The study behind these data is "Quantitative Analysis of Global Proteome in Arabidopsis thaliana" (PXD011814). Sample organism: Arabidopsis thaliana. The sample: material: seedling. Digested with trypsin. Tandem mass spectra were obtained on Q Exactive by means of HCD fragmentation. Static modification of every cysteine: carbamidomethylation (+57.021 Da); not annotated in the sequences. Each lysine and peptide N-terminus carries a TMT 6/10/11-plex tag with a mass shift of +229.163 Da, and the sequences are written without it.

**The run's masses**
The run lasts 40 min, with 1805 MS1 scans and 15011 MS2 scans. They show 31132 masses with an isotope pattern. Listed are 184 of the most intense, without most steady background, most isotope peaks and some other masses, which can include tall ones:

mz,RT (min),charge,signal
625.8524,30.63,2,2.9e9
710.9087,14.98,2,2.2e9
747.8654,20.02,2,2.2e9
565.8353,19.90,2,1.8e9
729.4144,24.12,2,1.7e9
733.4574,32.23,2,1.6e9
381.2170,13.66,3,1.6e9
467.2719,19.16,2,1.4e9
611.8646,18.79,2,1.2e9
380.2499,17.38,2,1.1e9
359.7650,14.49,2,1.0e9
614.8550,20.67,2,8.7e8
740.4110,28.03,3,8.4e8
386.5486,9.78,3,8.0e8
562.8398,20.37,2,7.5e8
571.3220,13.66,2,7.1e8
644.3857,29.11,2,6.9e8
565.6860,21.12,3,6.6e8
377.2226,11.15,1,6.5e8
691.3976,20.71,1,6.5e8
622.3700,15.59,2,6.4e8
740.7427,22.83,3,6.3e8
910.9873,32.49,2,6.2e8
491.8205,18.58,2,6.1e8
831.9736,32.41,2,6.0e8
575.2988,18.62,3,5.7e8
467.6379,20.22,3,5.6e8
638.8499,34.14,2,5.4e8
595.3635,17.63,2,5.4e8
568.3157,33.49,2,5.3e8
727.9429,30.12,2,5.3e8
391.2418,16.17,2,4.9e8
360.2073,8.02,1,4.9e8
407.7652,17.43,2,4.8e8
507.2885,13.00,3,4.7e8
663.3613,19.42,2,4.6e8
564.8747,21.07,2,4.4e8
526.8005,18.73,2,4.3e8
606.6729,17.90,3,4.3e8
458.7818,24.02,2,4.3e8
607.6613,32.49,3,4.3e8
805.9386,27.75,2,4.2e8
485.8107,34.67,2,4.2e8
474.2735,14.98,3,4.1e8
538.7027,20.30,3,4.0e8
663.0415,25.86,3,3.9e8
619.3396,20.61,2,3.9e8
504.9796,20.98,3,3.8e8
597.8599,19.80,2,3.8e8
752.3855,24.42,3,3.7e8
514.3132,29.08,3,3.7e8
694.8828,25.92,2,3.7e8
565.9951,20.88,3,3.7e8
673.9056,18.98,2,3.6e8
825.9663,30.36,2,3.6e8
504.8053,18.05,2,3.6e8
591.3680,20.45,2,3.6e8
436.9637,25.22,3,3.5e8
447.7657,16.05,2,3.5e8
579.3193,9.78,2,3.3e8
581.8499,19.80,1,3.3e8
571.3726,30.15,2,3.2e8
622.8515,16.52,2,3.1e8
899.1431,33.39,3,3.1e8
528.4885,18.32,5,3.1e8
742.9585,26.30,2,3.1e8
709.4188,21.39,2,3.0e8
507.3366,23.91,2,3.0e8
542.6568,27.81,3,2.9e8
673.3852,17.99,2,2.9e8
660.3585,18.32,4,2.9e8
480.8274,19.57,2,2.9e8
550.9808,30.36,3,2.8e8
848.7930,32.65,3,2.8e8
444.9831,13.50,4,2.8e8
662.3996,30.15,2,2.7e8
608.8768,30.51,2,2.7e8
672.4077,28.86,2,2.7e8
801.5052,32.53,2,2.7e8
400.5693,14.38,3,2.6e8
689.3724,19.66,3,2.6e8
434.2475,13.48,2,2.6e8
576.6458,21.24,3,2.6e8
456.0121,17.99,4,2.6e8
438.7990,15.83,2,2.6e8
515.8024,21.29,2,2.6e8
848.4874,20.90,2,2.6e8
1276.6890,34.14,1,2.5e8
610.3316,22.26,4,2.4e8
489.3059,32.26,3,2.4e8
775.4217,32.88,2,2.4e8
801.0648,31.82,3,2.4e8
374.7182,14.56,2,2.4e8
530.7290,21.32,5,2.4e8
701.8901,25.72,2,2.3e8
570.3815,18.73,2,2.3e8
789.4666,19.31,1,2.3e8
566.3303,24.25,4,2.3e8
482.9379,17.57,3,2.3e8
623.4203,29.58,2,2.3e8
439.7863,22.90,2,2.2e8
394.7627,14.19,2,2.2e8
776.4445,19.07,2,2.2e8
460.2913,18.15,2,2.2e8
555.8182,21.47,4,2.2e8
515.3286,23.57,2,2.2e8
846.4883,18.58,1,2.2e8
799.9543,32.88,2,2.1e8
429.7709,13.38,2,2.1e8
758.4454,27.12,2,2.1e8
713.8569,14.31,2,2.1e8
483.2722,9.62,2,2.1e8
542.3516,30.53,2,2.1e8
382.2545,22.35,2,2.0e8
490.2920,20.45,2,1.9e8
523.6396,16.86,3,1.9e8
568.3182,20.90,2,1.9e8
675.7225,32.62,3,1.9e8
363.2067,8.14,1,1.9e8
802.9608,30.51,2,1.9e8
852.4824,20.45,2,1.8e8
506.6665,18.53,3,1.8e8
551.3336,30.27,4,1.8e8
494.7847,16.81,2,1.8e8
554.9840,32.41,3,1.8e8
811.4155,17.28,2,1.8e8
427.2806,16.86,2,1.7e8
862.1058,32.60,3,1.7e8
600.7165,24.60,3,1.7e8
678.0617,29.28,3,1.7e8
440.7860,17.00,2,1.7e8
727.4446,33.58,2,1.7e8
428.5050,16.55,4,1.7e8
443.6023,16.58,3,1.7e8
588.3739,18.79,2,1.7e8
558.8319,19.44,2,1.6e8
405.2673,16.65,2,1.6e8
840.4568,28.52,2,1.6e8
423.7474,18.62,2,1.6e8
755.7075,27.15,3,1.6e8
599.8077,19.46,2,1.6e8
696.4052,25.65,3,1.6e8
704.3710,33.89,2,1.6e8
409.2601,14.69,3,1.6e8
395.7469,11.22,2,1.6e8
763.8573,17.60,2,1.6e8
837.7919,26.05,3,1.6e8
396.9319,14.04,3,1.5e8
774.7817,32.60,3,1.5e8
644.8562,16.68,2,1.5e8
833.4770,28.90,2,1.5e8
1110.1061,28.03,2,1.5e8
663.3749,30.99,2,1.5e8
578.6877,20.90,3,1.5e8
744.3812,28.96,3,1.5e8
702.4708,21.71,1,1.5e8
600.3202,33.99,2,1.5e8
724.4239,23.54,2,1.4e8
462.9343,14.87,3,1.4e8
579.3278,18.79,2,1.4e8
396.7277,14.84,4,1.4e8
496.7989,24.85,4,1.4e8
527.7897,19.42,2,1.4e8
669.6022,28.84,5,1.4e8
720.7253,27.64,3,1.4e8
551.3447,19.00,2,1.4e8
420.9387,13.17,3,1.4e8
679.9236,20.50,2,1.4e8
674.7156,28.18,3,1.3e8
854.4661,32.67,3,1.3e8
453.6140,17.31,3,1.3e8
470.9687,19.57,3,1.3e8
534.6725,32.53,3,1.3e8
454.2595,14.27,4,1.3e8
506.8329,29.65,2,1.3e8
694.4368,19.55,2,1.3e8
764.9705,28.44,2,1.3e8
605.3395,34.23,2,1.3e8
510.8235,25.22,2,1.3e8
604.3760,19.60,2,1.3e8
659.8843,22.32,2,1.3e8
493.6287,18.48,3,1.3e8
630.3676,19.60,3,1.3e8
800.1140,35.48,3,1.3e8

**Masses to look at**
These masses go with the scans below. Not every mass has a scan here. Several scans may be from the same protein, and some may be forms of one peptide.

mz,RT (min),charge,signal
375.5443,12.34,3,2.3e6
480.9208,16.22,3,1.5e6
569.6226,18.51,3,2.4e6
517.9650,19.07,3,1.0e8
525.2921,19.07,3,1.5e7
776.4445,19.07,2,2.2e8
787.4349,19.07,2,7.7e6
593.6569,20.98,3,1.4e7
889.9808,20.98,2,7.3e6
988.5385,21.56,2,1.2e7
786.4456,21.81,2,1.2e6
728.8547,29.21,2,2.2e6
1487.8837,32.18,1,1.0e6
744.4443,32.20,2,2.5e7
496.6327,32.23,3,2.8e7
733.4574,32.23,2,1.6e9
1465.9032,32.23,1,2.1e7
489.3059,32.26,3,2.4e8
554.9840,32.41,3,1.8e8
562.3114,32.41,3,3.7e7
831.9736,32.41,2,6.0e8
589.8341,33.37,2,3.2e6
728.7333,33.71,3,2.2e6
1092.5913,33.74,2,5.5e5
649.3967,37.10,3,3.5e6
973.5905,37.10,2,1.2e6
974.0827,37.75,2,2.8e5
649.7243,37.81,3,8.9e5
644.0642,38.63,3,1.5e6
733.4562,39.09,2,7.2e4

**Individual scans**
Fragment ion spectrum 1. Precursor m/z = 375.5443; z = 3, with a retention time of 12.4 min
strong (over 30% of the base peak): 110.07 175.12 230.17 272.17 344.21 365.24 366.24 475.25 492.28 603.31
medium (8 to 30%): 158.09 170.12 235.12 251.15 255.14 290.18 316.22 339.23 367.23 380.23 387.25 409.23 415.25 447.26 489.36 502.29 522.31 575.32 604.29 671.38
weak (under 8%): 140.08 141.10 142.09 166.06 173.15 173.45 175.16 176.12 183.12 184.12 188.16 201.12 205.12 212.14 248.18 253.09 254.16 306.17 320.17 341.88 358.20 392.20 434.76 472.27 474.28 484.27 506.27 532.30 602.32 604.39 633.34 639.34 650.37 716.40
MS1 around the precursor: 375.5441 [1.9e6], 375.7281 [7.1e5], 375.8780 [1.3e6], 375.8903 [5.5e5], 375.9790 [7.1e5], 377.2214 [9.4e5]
Possible sequences:
#1 NMQLHPR (very strong, 99%)
Annotated peaks: b1 = 344.21, y2 = 272.17, cleaved tag = 230.17, y1 = 175.12, imm. H = 110.07, b3 = 603.31, b2 = 475.25, y3 = 409.23, y2-NH3 = 255.14, a2 = 447.26, a3 = 575.32, y4 = 522.31, a1 = 316.22, y1-NH3 = 158.09, LH internal = 251.15, HP internal = 235.12, y5-NH3 = 633.34, y3²⁺ = 205.12, b4 = 716.40, y2-H2O = 254.16, y5 = 650.37, y3-NH3 = 392.20, y1 13C = 176.12

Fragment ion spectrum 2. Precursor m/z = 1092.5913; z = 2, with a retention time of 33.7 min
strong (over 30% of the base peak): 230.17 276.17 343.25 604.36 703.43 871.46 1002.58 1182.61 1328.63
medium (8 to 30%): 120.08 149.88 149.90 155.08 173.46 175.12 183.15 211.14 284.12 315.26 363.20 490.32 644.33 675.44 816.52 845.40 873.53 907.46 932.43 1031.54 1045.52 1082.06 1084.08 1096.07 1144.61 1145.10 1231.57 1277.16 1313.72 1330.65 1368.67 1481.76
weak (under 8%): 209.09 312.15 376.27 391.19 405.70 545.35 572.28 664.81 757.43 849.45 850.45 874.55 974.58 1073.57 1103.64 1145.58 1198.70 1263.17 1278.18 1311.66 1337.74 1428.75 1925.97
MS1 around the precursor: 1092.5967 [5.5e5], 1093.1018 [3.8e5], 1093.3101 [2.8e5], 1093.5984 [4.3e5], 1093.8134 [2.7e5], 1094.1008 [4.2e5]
Possible sequences:
#1 IFNVLGEPVDNLGPVDTR (very strong, 99%)
Annotated peaks: y2 = 276.17, cleaved tag = 230.17, y8 = 871.46, b3 = 604.36, b4 = 703.43, b7 = 1002.58, y11 = 1182.61, b1 = 343.25, b5 = 816.52, a1 = 315.26, y13 = 1368.67, GEP internal = 284.12, b2 = 490.32, imm. F = 120.08, precursor-NH3²⁺ = 1084.08, y14 = 1481.76, y1 = 175.12, GP internal = 155.08, b10 = 1313.72, b6 = 873.53, y6 = 644.33, y12 = 1311.66, y3 = 391.19, PVD internal = 312.15, a7 = 974.58, b9 = 1198.70, y7 = 757.43

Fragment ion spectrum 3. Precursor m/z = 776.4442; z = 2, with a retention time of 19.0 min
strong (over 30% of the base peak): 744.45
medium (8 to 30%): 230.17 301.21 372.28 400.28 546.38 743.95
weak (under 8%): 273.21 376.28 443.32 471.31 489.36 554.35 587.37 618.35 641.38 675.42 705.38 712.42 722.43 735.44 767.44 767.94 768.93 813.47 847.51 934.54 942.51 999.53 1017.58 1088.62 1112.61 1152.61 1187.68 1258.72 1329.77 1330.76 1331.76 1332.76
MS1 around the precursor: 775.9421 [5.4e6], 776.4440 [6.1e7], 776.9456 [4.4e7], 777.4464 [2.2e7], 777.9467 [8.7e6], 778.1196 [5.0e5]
Possible sequences:
#1 AVAM(ox)SATEGLK (very strong, 99%)
Annotated peaks: precursor-CH4SO²⁺ = 744.45, cleaved tag = 230.17, b1 = 301.21, b2 = 400.28, a2 = 372.28, y3 = 546.38, y1 = 376.28, b3 = 471.31, y9-CH4SO = 1088.62, y7 = 934.54, y6 = 847.51, b8-CH4SO = 942.51, y8-CH4SO = 1017.58, a1 = 273.21, y4 = 675.42, b4-CH4SO = 554.35, y10-CH4SO = 1187.68, b6-CH4SO = 712.42, b5-CH4SO = 641.38, b9-CH4SO = 999.53, b10-CH4SO = 1112.61, y2 = 489.36, b4 = 618.35, a3 = 443.32, b7-CH4SO = 813.47, precursor-H2O²⁺ 13C = 767.94, precursor-H2O²⁺ = 767.44, y9 = 1152.61, b5 = 705.38

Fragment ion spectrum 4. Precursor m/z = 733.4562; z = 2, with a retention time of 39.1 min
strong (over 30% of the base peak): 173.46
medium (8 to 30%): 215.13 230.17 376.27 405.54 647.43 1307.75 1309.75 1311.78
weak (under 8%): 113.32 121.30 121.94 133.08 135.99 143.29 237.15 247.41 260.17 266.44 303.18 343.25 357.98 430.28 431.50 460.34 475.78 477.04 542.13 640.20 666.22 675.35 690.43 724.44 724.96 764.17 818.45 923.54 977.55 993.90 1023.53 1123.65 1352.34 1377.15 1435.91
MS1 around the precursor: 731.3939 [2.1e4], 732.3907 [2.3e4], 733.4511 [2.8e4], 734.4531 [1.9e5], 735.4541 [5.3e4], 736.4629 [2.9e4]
Possible sequences:
#1 LSIFETGIK (very strong, 99%)
Annotated peaks: cleaved tag = 230.17, y1 = 376.27, y4 = 647.43, y8 = 1123.65, y6 = 923.54, precursor-H2O²⁺ = 724.44, b7 = 977.55, b1 = 343.25, b2 = 430.28, b4 = 690.43

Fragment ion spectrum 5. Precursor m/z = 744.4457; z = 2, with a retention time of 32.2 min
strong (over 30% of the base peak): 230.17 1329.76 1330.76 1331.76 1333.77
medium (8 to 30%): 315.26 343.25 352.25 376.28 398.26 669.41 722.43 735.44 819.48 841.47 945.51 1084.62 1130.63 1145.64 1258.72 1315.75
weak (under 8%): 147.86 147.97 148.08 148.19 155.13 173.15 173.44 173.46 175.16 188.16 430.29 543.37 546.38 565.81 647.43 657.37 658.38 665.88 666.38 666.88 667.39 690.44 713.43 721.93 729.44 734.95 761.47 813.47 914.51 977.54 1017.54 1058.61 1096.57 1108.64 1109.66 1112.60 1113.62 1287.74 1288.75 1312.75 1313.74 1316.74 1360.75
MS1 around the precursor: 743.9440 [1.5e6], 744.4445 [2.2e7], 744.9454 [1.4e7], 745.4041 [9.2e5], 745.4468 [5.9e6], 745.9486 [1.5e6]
Relative to scan 4, the neutral mass is about 21.98 Da heavier. Shared peaks include scan 4's b1, b2, b4, y1 and y4. Shifted by that mass: that scan's y6 to 945.51, y8 to 1145.64.
Possible sequences:
#1 LSIFETGIK, carrying a sodium ion in place of a proton (+21.982 Da) at an undetermined site (strong, 90%)
Annotated peaks: cleaved tag = 230.17, y8 = 1145.64, precursor-H2O²⁺ = 735.44, y1 = 376.28, b1 = 343.25, a8 = 1084.62, b5 = 841.47, a1 = 315.26, y6 = 945.51, b2 = 430.29, y4 = 647.43, y7 = 1058.61, b4 = 690.44, a5 = 813.47, b8 = 1112.60, b3 = 543.37, y3 = 546.38

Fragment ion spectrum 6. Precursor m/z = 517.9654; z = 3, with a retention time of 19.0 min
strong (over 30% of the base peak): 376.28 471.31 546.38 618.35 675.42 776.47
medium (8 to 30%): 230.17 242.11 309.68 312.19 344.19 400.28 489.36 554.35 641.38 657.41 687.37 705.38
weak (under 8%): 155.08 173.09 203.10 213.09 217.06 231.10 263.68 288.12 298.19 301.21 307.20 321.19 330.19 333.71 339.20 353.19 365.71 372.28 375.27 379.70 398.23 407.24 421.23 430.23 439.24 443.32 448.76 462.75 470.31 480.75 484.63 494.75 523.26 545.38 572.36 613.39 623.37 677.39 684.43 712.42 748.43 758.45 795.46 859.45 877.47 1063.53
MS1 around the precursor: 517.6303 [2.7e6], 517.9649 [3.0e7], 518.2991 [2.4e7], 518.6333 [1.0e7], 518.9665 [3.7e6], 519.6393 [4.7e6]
Same neutral mass as scan 3, at another charge and at about the same time. Recurring here: that scan's b2, b3, b4, b5, y1, y2, y3 and y4.
Possible sequences:
#1 AVAM(ox)SATEGLK (very strong, 99%)
Annotated peaks: y3 = 546.38, b3 = 471.31, y1 = 376.28, y5 = 776.47, b4 = 618.35, y4 = 675.42, b5 = 705.38, y2 = 489.36, b2 = 400.28, b5-H2O = 687.37, cleaved tag = 230.17, b4-CH4SO = 554.35, b5-CH4SO = 641.38, y4-H2O = 657.41, TE-CO internal = 203.10, b1 = 301.21, TE internal = 231.10, b6-CH4SO = 712.42, a2 = 372.28, a5 = 677.39, TEG internal = 288.12, b7-H2O = 859.45, TE-H2O internal = 213.09, AT-H2O internal = 155.08, AT internal = 173.09, a3 = 443.32, b7 = 877.47, b9 = 1063.53

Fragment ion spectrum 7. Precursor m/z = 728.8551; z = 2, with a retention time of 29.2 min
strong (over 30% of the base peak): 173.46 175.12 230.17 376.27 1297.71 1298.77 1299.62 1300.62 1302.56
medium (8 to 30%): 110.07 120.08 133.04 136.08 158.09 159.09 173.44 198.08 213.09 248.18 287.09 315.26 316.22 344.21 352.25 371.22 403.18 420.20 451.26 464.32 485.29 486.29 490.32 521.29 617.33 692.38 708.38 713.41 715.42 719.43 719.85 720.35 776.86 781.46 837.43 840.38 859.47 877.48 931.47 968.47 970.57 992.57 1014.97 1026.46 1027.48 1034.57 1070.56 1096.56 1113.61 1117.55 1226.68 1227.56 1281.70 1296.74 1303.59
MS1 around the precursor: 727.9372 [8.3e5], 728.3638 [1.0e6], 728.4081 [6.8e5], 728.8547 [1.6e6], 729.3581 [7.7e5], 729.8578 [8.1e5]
Possible sequences:
#1 NSWIFCNMR (very strong, 99%)
Annotated peaks: cleaved tag = 230.17, y1 = 175.12, imm. F = 120.08, imm. W = 159.09, b3 = 617.33, precursor-NH3²⁺ = 720.35, b5 = 877.48, y6 = 840.38, b1 = 344.21, y7 = 1026.46, y1-NH3 = 158.09, imm. C(cam) = 133.04, y3 = 420.20, b5-H2O = 859.47, precursor-H2O²⁺ = 719.85, y3-NH3 = 403.18, a1 = 316.22

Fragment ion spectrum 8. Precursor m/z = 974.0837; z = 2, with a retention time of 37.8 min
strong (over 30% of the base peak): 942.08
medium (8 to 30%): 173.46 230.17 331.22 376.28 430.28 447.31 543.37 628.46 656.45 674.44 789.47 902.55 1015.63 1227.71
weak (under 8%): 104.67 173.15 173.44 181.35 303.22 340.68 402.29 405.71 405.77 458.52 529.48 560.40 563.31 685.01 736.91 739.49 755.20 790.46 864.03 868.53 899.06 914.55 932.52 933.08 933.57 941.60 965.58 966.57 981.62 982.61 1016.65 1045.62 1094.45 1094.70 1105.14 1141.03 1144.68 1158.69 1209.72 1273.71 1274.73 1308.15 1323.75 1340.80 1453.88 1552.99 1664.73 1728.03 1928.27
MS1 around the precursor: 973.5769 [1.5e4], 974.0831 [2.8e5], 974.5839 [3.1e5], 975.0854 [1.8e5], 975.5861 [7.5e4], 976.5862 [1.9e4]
Possible sequences:
#1 TVLIM(ox)ELIN(deam)NIAK (very strong, 99%)
Annotated peaks: precursor-CH4SO²⁺ = 942.08, b3 = 543.37, b2 = 430.28, b4 = 656.45, cleaved tag = 230.17, y4 = 674.44, y1 = 376.28, y2 = 447.31, y9-CH4SO = 1227.71, b1 = 331.22, y6 = 902.55, y5 = 789.47, a4 = 628.46, y7 = 1015.63, b9-CH4SO = 1209.72, a2 = 402.29, y11-CH4SO = 1453.88, b5-CH4SO = 739.49, b6 = 932.52, y10-CH4SO = 1340.80, b7-CH4SO = 981.62, precursor-NH3²⁺ = 965.58, b7 = 1045.62, y8 = 1144.68, b8-CH4SO = 1094.70, b9 = 1273.71, a1 = 303.22, y3 = 560.40, b8 = 1158.69

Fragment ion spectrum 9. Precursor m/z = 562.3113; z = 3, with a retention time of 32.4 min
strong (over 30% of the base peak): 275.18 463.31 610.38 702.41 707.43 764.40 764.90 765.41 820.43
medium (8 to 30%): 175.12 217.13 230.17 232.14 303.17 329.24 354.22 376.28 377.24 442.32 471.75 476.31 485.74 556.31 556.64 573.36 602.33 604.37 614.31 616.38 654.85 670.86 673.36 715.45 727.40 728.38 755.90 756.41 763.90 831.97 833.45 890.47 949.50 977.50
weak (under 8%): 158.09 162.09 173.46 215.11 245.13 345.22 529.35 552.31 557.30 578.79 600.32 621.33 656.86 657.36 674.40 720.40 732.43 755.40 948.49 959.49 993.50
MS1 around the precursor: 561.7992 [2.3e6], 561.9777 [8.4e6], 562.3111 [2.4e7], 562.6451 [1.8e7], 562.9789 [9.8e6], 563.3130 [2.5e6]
Possible sequences:
#1 FVQAGSEVSALLGR + a sodium ion in place of a proton (+21.982 Da) (site open) (strong, 90%)
Annotated peaks: y1 = 175.12, cleaved tag = 230.17, y2 = 232.14, precursor-H2O³⁺ 13C = 556.64, y7 = 715.45, precursor-H2O³⁺ = 556.31, b3 = 604.37, b2 = 476.31, y6 = 616.38, y13²⁺ = 654.85, b1 = 377.24, y1-NH3 = 158.09, y2-NH3 = 215.11, y5 = 529.35, y10-NH3 = 993.50, b5 = 732.43
Looks chimeric with: VLMEMGSPFSK (3+), giving y1 = 376.28, b2 = 442.32, y2 = 463.31, b3 = 573.36, y3 = 610.38, b4 = 702.41, y4 = 707.43, b5 = 833.45, b6 = 890.47, b7 = 977.50

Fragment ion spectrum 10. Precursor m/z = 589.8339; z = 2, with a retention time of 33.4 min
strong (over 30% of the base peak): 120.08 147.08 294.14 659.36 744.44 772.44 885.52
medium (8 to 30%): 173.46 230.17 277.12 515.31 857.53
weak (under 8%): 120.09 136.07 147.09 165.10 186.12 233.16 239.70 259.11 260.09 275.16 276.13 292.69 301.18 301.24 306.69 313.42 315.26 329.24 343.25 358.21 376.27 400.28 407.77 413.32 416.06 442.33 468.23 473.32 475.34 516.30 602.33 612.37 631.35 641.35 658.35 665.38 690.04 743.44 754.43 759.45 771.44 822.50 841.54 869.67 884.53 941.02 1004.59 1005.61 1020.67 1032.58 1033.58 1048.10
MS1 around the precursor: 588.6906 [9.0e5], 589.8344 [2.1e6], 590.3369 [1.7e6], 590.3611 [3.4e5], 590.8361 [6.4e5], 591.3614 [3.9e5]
Possible sequences:
#1 LGDSGLIFQ (very strong, 99%)
Annotated peaks: b6 = 772.44, y1 = 147.08, b5 = 659.36, a6 = 744.44, imm. F = 120.08, b7 = 885.52, y2 = 294.14, b3 = 515.31, a7 = 857.53, y2-NH3 = 277.12, cleaved tag = 230.17, b4 = 602.33, a1 = 315.26, b1 = 343.25, b5-H2O = 641.35, b8 13C = 1033.58, b8 = 1032.58, y2-H2O = 276.13, b6-H2O = 754.43, a8 = 1004.59, b2 = 400.28, GDS internal = 260.09

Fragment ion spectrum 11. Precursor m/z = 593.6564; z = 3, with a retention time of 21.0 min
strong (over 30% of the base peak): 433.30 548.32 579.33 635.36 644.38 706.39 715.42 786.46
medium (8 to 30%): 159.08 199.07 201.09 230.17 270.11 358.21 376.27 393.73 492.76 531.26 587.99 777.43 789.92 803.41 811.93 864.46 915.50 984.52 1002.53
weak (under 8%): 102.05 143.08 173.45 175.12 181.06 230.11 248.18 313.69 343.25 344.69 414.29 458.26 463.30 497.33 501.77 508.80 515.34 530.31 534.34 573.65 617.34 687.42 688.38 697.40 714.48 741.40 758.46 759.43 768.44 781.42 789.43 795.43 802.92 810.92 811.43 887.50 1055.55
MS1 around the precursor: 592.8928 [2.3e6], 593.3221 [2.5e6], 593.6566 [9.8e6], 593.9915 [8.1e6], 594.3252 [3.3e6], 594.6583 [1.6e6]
Possible sequences:
#1 LATEAAESAASDGK (very strong, 99%)
Annotated peaks: b5 = 715.42, y4 = 635.36, y2 = 433.30, b6 = 786.46, b4 = 644.38, y5 = 706.39, y3 = 548.32, b8-H2O = 984.52, b7 = 915.50, cleaved tag = 230.17, precursor-NH3³⁺ = 587.99, y1 = 376.27, y6 = 777.43, EA internal = 201.09, y7 = 864.46, SA internal = 159.08, b8 = 1002.53, b2 = 414.29, y5-H2O = 688.38, y4-H2O = 617.34, b5-H2O = 697.40, a5 = 687.42, AA internal = 143.08, b6-H2O = 768.44, b1 = 343.25, a6 = 758.46, SAA internal = 230.11, y3-H2O = 530.31, a7 = 887.50, y5-H2O²⁺ = 344.69, imm. E = 102.05, y6-H2O = 759.43, b3-H2O = 497.33, b9-H2O = 1055.55

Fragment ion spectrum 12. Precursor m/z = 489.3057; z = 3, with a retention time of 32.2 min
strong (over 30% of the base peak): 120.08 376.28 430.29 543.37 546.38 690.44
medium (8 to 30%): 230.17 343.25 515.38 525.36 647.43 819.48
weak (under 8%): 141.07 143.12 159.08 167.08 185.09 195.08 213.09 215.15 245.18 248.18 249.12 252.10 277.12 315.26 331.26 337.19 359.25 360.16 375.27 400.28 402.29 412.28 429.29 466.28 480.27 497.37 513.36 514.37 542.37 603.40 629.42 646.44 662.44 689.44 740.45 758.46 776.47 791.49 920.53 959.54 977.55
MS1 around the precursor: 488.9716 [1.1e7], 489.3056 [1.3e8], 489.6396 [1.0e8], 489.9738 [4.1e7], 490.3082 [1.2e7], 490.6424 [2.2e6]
Same neutral mass as scan 4, at another charge, but 7 min earlier. Recurring here: scan 4's b1, b2, b4, b7, y1 and y4.
Possible sequences:
#1 LSIFETGIK (very strong, 99%)
Annotated peaks: y1 = 376.28, b3 = 543.37, y3 = 546.38, b2 = 430.29, imm. F = 120.08, b4 = 690.44, y4 = 647.43, a3 = 515.38, b5 = 819.48, cleaved tag = 230.17, b1 = 343.25, b3-H2O = 525.36, a4 = 662.44, b2-H2O = 412.28, FE internal = 277.12, y5-H2O = 758.46, a5 = 791.49, b7 = 977.55, a1 = 315.26, y5 = 776.47, TG internal = 159.08, a2 = 402.29, FE-CO internal = 249.12, y1-NH3 = 359.25, b7-H2O = 959.54, b6 = 920.53, y4-H2O = 629.42, y2²⁺ = 245.18, TG-H2O internal = 141.07

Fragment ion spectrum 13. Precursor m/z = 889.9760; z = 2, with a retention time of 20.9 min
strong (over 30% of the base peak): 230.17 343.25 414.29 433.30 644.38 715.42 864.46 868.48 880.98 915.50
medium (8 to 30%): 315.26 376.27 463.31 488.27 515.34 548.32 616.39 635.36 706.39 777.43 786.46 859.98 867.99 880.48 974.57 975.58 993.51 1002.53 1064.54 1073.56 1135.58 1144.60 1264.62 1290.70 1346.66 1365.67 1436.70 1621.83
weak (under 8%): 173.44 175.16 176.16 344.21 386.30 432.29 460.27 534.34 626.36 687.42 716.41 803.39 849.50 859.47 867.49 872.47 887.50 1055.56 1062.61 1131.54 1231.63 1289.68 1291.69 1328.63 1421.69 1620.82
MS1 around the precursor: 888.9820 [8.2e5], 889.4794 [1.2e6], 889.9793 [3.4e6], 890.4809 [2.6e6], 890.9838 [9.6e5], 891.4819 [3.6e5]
Same neutral mass as scan 11, in a different charge state and at about the same time. Recurring here: scan 11's b8, y1, y2, y3, y4, y5, y6 and y7.
Possible sequences:
#1 LATEAAESAASDGK (very strong, 99%)
Annotated peaks: y2 = 433.30, cleaved tag = 230.17, precursor-H2O²⁺ = 880.98, b4 = 644.38, b1 = 343.25, y7 = 864.46, b5 = 715.42, b7 = 915.50, b2 = 414.29, y10 = 1135.58, b6 = 786.46, b12 = 1346.66, y9 = 1064.54, y5 = 706.39, y4 = 635.36, y8 = 993.51, b8 = 1002.53, a1 = 315.26, y13 = 1436.70, b3 = 515.34, y12 = 1365.67, y6 = 777.43, b10 = 1144.60, y1 = 376.27, b9 = 1073.56, y11 = 1264.62, y3 = 548.32, a4 = 616.39, b9-H2O = 1055.56, a2 = 386.30, a7 = 887.50, b4-H2O = 626.36, a5 = 687.42, b11 = 1231.63
Looks chimeric with: NGSPMSPTEIASK (2+), giving y2 = 463.31, b3 = 488.27, y3 = 534.34, b6 = 803.39, y7 = 974.57

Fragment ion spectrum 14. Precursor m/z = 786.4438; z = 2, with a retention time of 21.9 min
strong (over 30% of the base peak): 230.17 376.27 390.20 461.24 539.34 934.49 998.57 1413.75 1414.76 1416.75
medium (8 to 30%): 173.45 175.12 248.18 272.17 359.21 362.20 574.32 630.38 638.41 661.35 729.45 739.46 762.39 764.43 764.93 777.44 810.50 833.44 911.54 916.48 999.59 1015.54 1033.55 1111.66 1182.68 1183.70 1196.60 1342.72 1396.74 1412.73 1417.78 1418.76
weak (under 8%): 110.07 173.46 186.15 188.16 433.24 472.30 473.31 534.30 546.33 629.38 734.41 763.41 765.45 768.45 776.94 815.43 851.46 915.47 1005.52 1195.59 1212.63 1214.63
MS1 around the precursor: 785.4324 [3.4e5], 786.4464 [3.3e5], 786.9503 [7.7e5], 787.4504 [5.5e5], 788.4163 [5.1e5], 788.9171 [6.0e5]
Possible sequences:
#1 CALSTATVYK (very strong, 99%)
Annotated peaks: cleaved tag = 230.17, y1 = 376.27, y7 = 998.57, b2 = 461.24, y2 = 539.34, b7 = 934.49, b1 = 390.20, b3 = 574.32, b6 = 833.44, b4 = 661.35, b5 = 762.39, y5 = 810.50, y3 = 638.41, b8-H2O = 1015.54, b9 = 1196.60, y9 = 1182.68, precursor-H2O²⁺ = 777.44, y4 = 739.46, y6 = 911.54, b8 = 1033.55, y8 = 1111.66, a1 = 362.20, b7-H2O = 916.48, a2 = 433.24, a5 = 734.41, b6-H2O = 815.43, a3 = 546.33

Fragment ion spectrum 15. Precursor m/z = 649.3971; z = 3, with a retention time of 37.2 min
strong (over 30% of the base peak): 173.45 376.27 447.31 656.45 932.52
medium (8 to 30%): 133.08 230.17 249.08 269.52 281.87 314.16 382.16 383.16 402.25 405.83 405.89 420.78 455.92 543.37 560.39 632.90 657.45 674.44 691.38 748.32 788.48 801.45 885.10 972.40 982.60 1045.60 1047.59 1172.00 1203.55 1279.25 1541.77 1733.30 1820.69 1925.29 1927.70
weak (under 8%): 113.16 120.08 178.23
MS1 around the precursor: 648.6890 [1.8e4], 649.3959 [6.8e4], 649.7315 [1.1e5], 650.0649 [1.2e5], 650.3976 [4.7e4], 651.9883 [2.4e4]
Against scan 8, this peptide measures about 0.98 Da lighter. Shared peaks include scan 8's b3, b4, b6, b7, y1, y2, y3 and y4. Moved by the same mass: that scan's y5 to 788.48.
Possible sequences:
#1 TVLIM(ox)ELINNIAK (very strong, 99%)
Annotated peaks: y2 = 447.31, b4 = 656.45, y1 = 376.27, b6 = 932.52, y5 = 788.48, y4 = 674.44, b7 = 1045.60, b3 = 543.37, y3 = 560.39, cleaved tag = 230.17

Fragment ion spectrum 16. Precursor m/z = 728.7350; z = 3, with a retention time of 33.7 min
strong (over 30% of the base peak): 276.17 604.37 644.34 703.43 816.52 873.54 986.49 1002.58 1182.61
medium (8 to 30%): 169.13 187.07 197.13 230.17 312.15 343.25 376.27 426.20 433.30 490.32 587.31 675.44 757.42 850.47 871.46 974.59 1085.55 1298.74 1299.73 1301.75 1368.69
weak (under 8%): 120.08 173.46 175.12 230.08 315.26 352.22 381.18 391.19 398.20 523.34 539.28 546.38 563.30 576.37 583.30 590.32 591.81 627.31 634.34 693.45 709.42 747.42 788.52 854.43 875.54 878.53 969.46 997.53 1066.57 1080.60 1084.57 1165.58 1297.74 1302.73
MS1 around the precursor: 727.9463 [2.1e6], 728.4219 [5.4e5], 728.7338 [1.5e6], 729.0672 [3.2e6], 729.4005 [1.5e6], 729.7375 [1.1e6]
The same neutral mass as scan 2, in a different charge state and at about the same time. Shared peaks include that scan's b7, y1, y2, y3, y6, y7, y8 and y11.
Possible sequences:
#1 IFNVLGEPVDNLGPVDTR (very strong, 99%)
Annotated peaks: b4 = 703.43, y6 = 644.34, b7 = 1002.58, y2 = 276.17, b3 = 604.37, b6 = 873.54, y11 = 1182.61, y9 = 986.49, b5 = 816.52, PV-CO internal = 169.13, y8 = 871.46, PVD internal = 312.15, y5 = 587.31, cleaved tag = 230.17, a4 = 675.44, b1 = 343.25, PVDN internal = 426.20, a7 = 974.59, y7 = 757.42, b2 = 490.32, PV internal = 197.13, y10 = 1085.55, GE internal = 187.07, imm. F = 120.08, y9-NH3 = 969.46, a1 = 315.26, y11-NH3 = 1165.58, y1 = 175.12, y11²⁺ = 591.81, y3 = 391.19, y6-NH3 = 627.31, a3 = 576.37, DN internal = 230.08, y8-NH3 = 854.43, y11-NH3²⁺ = 583.30, a5 = 788.52

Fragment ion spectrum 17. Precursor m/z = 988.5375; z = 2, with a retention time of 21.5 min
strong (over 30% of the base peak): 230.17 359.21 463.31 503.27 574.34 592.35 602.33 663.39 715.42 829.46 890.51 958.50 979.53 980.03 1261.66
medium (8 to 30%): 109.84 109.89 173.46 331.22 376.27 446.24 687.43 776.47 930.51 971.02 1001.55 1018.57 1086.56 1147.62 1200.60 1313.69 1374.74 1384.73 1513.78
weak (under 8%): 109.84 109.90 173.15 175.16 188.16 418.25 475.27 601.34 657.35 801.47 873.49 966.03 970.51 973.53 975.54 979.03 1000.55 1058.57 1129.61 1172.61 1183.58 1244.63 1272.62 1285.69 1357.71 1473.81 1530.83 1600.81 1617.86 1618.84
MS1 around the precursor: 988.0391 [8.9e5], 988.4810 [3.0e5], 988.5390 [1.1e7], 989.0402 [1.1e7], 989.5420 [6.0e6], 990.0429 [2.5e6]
Possible sequences:
#1 ESGVINEQNLAESK (weak, 60%)
#2 ESGVINEQNIAESK (very weak, 35%)
The I/L forms fit the peaks equally well.
Annotated peaks for the leading candidate: precursor-NH3²⁺ = 980.03, b4 = 602.33, cleaved tag = 230.17, y2 = 463.31, b5 = 715.42, y4 = 663.39, y3-H2O = 574.34, y9 = 1261.66, precursor-H2O²⁺ = 979.53, b1 = 359.21, b3 = 503.27, b7 = 958.50, y3 = 592.35, b6 = 829.46, y6 = 890.51, y1 = 376.27, y7 = 1018.57, b9 = 1200.60, y5 = 776.47, y10 = 1374.74, b8 = 1086.56, b2 = 446.24, y8 = 1147.62, b10 = 1313.69, a1 = 331.22, b11 = 1384.73, b12 = 1513.78, y7-NH3 = 1001.55, a5 = 687.43, a7 = 930.51, a2 = 418.25, y9-NH3 = 1244.63, y8-H2O = 1129.61, y12 = 1530.83, y13 = 1617.86, a8 = 1058.57, a10 = 1285.69, y7-H2O = 1000.55, y6-NH3 = 873.49, b13 = 1600.81, a3 = 475.27, y11 = 1473.81, y10-NH3 = 1357.71, b9-NH3 = 1183.58, a9 = 1172.61, a6 = 801.47

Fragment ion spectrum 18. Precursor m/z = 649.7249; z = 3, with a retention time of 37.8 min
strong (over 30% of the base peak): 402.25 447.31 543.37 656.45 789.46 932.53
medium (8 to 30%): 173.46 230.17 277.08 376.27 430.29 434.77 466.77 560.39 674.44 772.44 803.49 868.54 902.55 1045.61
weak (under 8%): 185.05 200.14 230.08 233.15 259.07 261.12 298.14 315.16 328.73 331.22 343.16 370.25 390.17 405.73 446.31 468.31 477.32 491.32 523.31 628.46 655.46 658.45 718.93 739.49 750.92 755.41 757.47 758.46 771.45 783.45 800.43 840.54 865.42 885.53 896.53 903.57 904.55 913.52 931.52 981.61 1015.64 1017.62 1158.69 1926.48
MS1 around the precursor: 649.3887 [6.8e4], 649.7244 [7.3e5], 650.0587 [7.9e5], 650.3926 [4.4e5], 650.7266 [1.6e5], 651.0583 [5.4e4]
The same neutral mass as scan 8, at another charge and at about the same time. Recurring here: scan 8's b7, y1, y2, y3, y4, y5, y6 and y7.
Possible sequences:
#1 TVLIM(ox)ELIN(deam)NIAK (strong, 95%)
Annotated peaks: y2 = 447.31, b4 = 656.45, b6 = 932.53, y5 = 789.46, b3 = 543.37, y1 = 376.27, M(ox)E internal = 277.08, b7 = 1045.61, y4 = 674.44, y6 = 902.55, b5 = 803.49, y3 = 560.39, y5-NH3 = 772.44, b6-CH4SO = 868.54, cleaved tag = 230.17, b2 = 430.29, y6-NH3 = 885.53, IM(ox)E internal = 390.17, b5-CH4SO = 739.49, b7-CH4SO = 981.61, N(deam)N internal = 230.08, M(ox)E-H2O internal = 259.07, IN(deam)N internal = 343.16, a4 = 628.46, b1 = 331.22, a7 = 1017.62, y7 = 1015.64, IM(ox) internal = 261.12

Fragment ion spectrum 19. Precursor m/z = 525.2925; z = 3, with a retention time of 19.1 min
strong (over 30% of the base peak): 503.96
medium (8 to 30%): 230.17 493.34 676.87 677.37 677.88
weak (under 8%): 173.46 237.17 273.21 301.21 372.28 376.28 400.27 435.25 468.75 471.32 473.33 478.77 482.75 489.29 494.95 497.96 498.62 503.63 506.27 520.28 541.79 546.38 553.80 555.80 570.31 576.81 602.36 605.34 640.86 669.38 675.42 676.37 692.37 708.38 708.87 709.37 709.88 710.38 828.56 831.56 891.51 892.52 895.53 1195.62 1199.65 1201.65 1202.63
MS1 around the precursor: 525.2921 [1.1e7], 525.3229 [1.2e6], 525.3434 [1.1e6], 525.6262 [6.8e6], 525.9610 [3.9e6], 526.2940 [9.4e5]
Possible sequences:
#1 AVAM(ox)SATEGLK + a sodium ion in place of a proton (+21.982 Da) (site open) (weak, 40%)
#2 none of these (weak, 60%)
Annotated peaks: precursor-CH4SO³⁺ = 503.96, cleaved tag = 230.17, y1 = 376.28, a2 = 372.28, y3 = 546.38, y6²⁺ = 435.25, b1 = 301.21, y7²⁺ = 478.77, a1 = 273.21, b2 = 400.27, b3 = 471.32

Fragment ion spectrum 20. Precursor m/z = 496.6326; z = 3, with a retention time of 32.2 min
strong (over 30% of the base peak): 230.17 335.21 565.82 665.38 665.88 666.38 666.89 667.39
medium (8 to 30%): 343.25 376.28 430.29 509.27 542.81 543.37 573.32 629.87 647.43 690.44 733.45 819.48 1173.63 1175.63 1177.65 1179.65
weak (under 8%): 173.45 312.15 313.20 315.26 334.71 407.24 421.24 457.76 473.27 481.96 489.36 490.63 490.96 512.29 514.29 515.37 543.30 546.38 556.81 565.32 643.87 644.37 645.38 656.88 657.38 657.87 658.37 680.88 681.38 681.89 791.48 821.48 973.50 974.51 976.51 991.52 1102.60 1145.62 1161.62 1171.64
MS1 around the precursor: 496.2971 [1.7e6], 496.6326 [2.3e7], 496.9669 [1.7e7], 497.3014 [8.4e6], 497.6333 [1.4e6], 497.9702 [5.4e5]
Possible sequences:
#1 LSIFETGIK plus a sodium ion in place of a proton (+21.982 Da), site not determined (weak, 40%)
#2 none of these (weak, 60%)
Annotated peaks: cleaved tag = 230.17, y1 = 376.28, y4 = 647.43, b4 = 690.44, y8²⁺ = 573.32, b2 = 430.29, b1 = 343.25, b3 = 543.37, y3 = 546.38, a1 = 315.26, precursor-H2O³⁺ 13C = 490.96, precursor-H2O³⁺ = 490.63, a3 = 515.37, y2 = 489.36, y6²⁺ = 473.27

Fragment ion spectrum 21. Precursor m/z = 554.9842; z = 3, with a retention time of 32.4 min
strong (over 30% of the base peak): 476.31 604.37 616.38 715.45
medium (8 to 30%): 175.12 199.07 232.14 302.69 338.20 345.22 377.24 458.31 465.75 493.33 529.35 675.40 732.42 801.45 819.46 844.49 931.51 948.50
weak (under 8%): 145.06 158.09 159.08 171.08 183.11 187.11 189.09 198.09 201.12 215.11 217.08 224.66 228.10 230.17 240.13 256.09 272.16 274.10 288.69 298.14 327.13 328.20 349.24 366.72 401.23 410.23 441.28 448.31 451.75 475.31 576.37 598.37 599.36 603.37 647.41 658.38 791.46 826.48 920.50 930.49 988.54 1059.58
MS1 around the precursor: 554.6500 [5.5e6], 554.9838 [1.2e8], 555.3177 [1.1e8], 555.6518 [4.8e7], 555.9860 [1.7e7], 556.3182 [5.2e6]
Compared with scan 9, this peptide measures about 21.98 Da lighter. Shared peaks include that scan's b2, b3, b5, y1, y2, y5, y6 and y7.
Possible sequences:
#1 FVQAGSEVSALLGR (very strong, 99%)
Annotated peaks: y6 = 616.38, b3 = 604.37, y7 = 715.45, b2 = 476.31, b5 = 732.42, b7 = 948.50, y5 = 529.35, y4 = 458.31, b4 = 675.40, b6 = 819.46, b6-H2O = 801.45, y3 = 345.22, b1 = 377.24, y2 = 232.14, y8 = 844.49, SE-H2O internal = 199.07, y1 = 175.12, SAL internal = 272.16, a7 = 920.50, SE internal = 217.08, y10 = 988.54, y3-NH3 = 328.20, b7-H2O = 930.49, GSE-H2O internal = 256.09, a6 = 791.46, y2-NH3 = 215.11, cleaved tag = 230.17, a3 = 576.37, a2 = 448.31, y1-NH3 = 158.09, y8-H2O = 826.48, a4 = 647.41, a1 = 349.24, y11 = 1059.58, y6-H2O = 598.37, SA internal = 159.08, VS internal = 187.11, SE-CO internal = 189.09, GS internal = 145.06, b4-NH3 = 658.38, y4-NH3 = 441.28, GSE internal = 274.10

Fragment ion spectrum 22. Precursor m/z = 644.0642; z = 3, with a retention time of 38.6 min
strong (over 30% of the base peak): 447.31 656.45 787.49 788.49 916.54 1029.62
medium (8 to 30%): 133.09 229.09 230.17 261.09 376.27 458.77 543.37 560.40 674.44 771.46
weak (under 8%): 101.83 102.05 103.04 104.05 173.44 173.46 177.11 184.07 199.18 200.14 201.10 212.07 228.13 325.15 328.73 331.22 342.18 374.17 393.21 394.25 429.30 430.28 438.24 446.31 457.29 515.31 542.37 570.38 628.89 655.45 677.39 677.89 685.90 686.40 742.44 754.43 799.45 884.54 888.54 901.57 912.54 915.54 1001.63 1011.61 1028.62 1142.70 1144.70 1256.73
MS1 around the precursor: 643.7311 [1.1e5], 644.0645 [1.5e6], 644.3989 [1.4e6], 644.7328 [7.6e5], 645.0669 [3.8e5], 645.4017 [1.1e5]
Compared with scan 15, the neutral mass is about 16.00 Da lighter. Shared peaks include that scan's b3, b4, y1, y2, y3, y4 and y5. Moved by the same mass: that scan's b6 to 916.54, b7 to 1029.62.
Possible sequences:
#1 TVLIMELINNIAK (very strong, 99%)
Annotated peaks: y2 = 447.31, b6 = 916.54, b4 = 656.45, b7 = 1029.62, y5 = 788.49, b5 = 787.49, b3 = 543.37, y1 = 376.27, y3 = 560.40, y4 = 674.44, y5-NH3 = 771.46, ME internal = 261.09, cleaved tag = 230.17, NN internal = 229.09, b2 = 430.28, y6-NH3 = 884.54, b8 = 1142.70, INN internal = 342.18, y6 = 901.57, a6 = 888.54, IN internal = 228.13, imm. M = 104.05, a7 = 1001.63, IME internal = 374.17, imm. E = 102.05, b7-H2O = 1011.61, IN-CO internal = 200.14, y10-NH3²⁺ 13C = 686.40, b9 = 1256.73, b1 = 331.22, y2-H2O = 429.30, NN-CO internal = 201.10, y11-NH3²⁺ = 742.44, y10-NH3²⁺ = 685.90

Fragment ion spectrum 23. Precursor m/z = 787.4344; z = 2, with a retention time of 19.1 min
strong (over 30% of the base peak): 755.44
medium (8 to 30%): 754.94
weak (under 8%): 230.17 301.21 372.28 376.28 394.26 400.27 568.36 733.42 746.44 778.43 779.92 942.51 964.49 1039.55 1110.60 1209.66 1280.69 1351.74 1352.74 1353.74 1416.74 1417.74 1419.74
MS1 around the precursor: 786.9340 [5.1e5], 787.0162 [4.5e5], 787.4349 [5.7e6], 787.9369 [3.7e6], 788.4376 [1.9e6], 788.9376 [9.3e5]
Possible sequences:
#1 AVAM(ox)SATEGLK with a sodium ion in place of a proton (+21.982 Da) (unlocalised) (very weak, 30%)
#2 none of these (moderate, 70%)
Annotated peaks: precursor-CH4SO²⁺ = 755.44, cleaved tag = 230.17, b1 = 301.21, y9-CH4SO = 1110.60, b8-CH4SO = 964.49, a2 = 372.28, precursor-H2O²⁺ = 778.43, y10-CH4SO = 1209.66, b2 = 400.27, y1 = 376.28

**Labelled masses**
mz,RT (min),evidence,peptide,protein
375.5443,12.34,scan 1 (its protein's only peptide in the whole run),NMQLHPR,NRPB7 (rests on one peptide)
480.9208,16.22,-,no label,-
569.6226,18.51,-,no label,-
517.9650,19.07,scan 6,AVAM(ox)SATEGLK,atpB
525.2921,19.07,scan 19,"AVAM(ox)SATEGLK and a sodium ion in place of a proton (+21.982 Da), position not fixed by the fragments (only a guess)","atpB, if the peptide is right"
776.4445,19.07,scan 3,AVAM(ox)SATEGLK,atpB
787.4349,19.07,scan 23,AVAM(ox)SATEGLK + a sodium ion in place of a proton (+21.982 Da) (site open) (only a guess),"atpB, if the peptide is right"
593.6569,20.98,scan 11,LATEAAESAASDGK,ALATS
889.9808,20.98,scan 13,LATEAAESAASDGK,ALATS
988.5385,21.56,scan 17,ESGVINEQNLAESK (I or L uncertain),atpB
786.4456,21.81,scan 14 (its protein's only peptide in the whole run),CALSTATVYK,AmmeMemoRadiSam system protein B (Q9SIR5) (rests on one peptide)
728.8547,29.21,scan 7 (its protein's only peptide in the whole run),NSWIFCNMR,ND5 (rests on one peptide)
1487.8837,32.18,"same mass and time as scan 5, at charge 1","LSIFETGIK and a sodium ion in place of a proton (+21.982 Da), position not fixed by the fragments",atpB
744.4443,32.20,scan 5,LSIFETGIK with a sodium ion in place of a proton (+21.982 Da); the site is not settled,atpB
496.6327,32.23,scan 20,LSIFETGIK + a sodium ion in place of a proton (+21.982 Da) (site open) (only a guess),"atpB, if the peptide is right"
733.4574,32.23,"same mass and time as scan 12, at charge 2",LSIFETGIK,atpB
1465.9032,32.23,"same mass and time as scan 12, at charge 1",LSIFETGIK,atpB
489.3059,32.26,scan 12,LSIFETGIK,atpB
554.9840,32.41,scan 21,FVQAGSEVSALLGR,atpB
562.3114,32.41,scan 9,"FVQAGSEVSALLGR and a sodium ion in place of a proton (+21.982 Da), position not fixed by the fragments",atpB
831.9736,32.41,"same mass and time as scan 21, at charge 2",FVQAGSEVSALLGR,atpB
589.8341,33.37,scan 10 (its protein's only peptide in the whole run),LGDSGLIFQ,SOT11 (rests on one peptide)
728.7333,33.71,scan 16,IFNVLGEPVDNLGPVDTR,atpB
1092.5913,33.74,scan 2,IFNVLGEPVDNLGPVDTR,atpB
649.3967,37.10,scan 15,TVLIM(ox)ELINNIAK,atpB
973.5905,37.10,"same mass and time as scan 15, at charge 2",TVLIM(ox)ELINNIAK,atpB
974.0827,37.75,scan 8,TVLIM(ox)ELIN(deam)NIAK,atpB
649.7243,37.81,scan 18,TVLIM(ox)ELIN(deam)NIAK,atpB
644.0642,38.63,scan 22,TVLIMELINNIAK,atpB
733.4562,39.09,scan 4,LSIFETGIK,atpB

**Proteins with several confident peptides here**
- Scans 2, 3, 4, 5, 6, 8, 9, 12, 15, 16, 17, 18, 21 and 22: 6 peptides of ATP synthase subunit beta, chloroplastic (atpB, P19366). These scans cover residues 76-86, 110-127, 146-154, 179-191, 218-231 and 278-291 of its 498 residues. Scans 19, 20 and 23 may belong here too.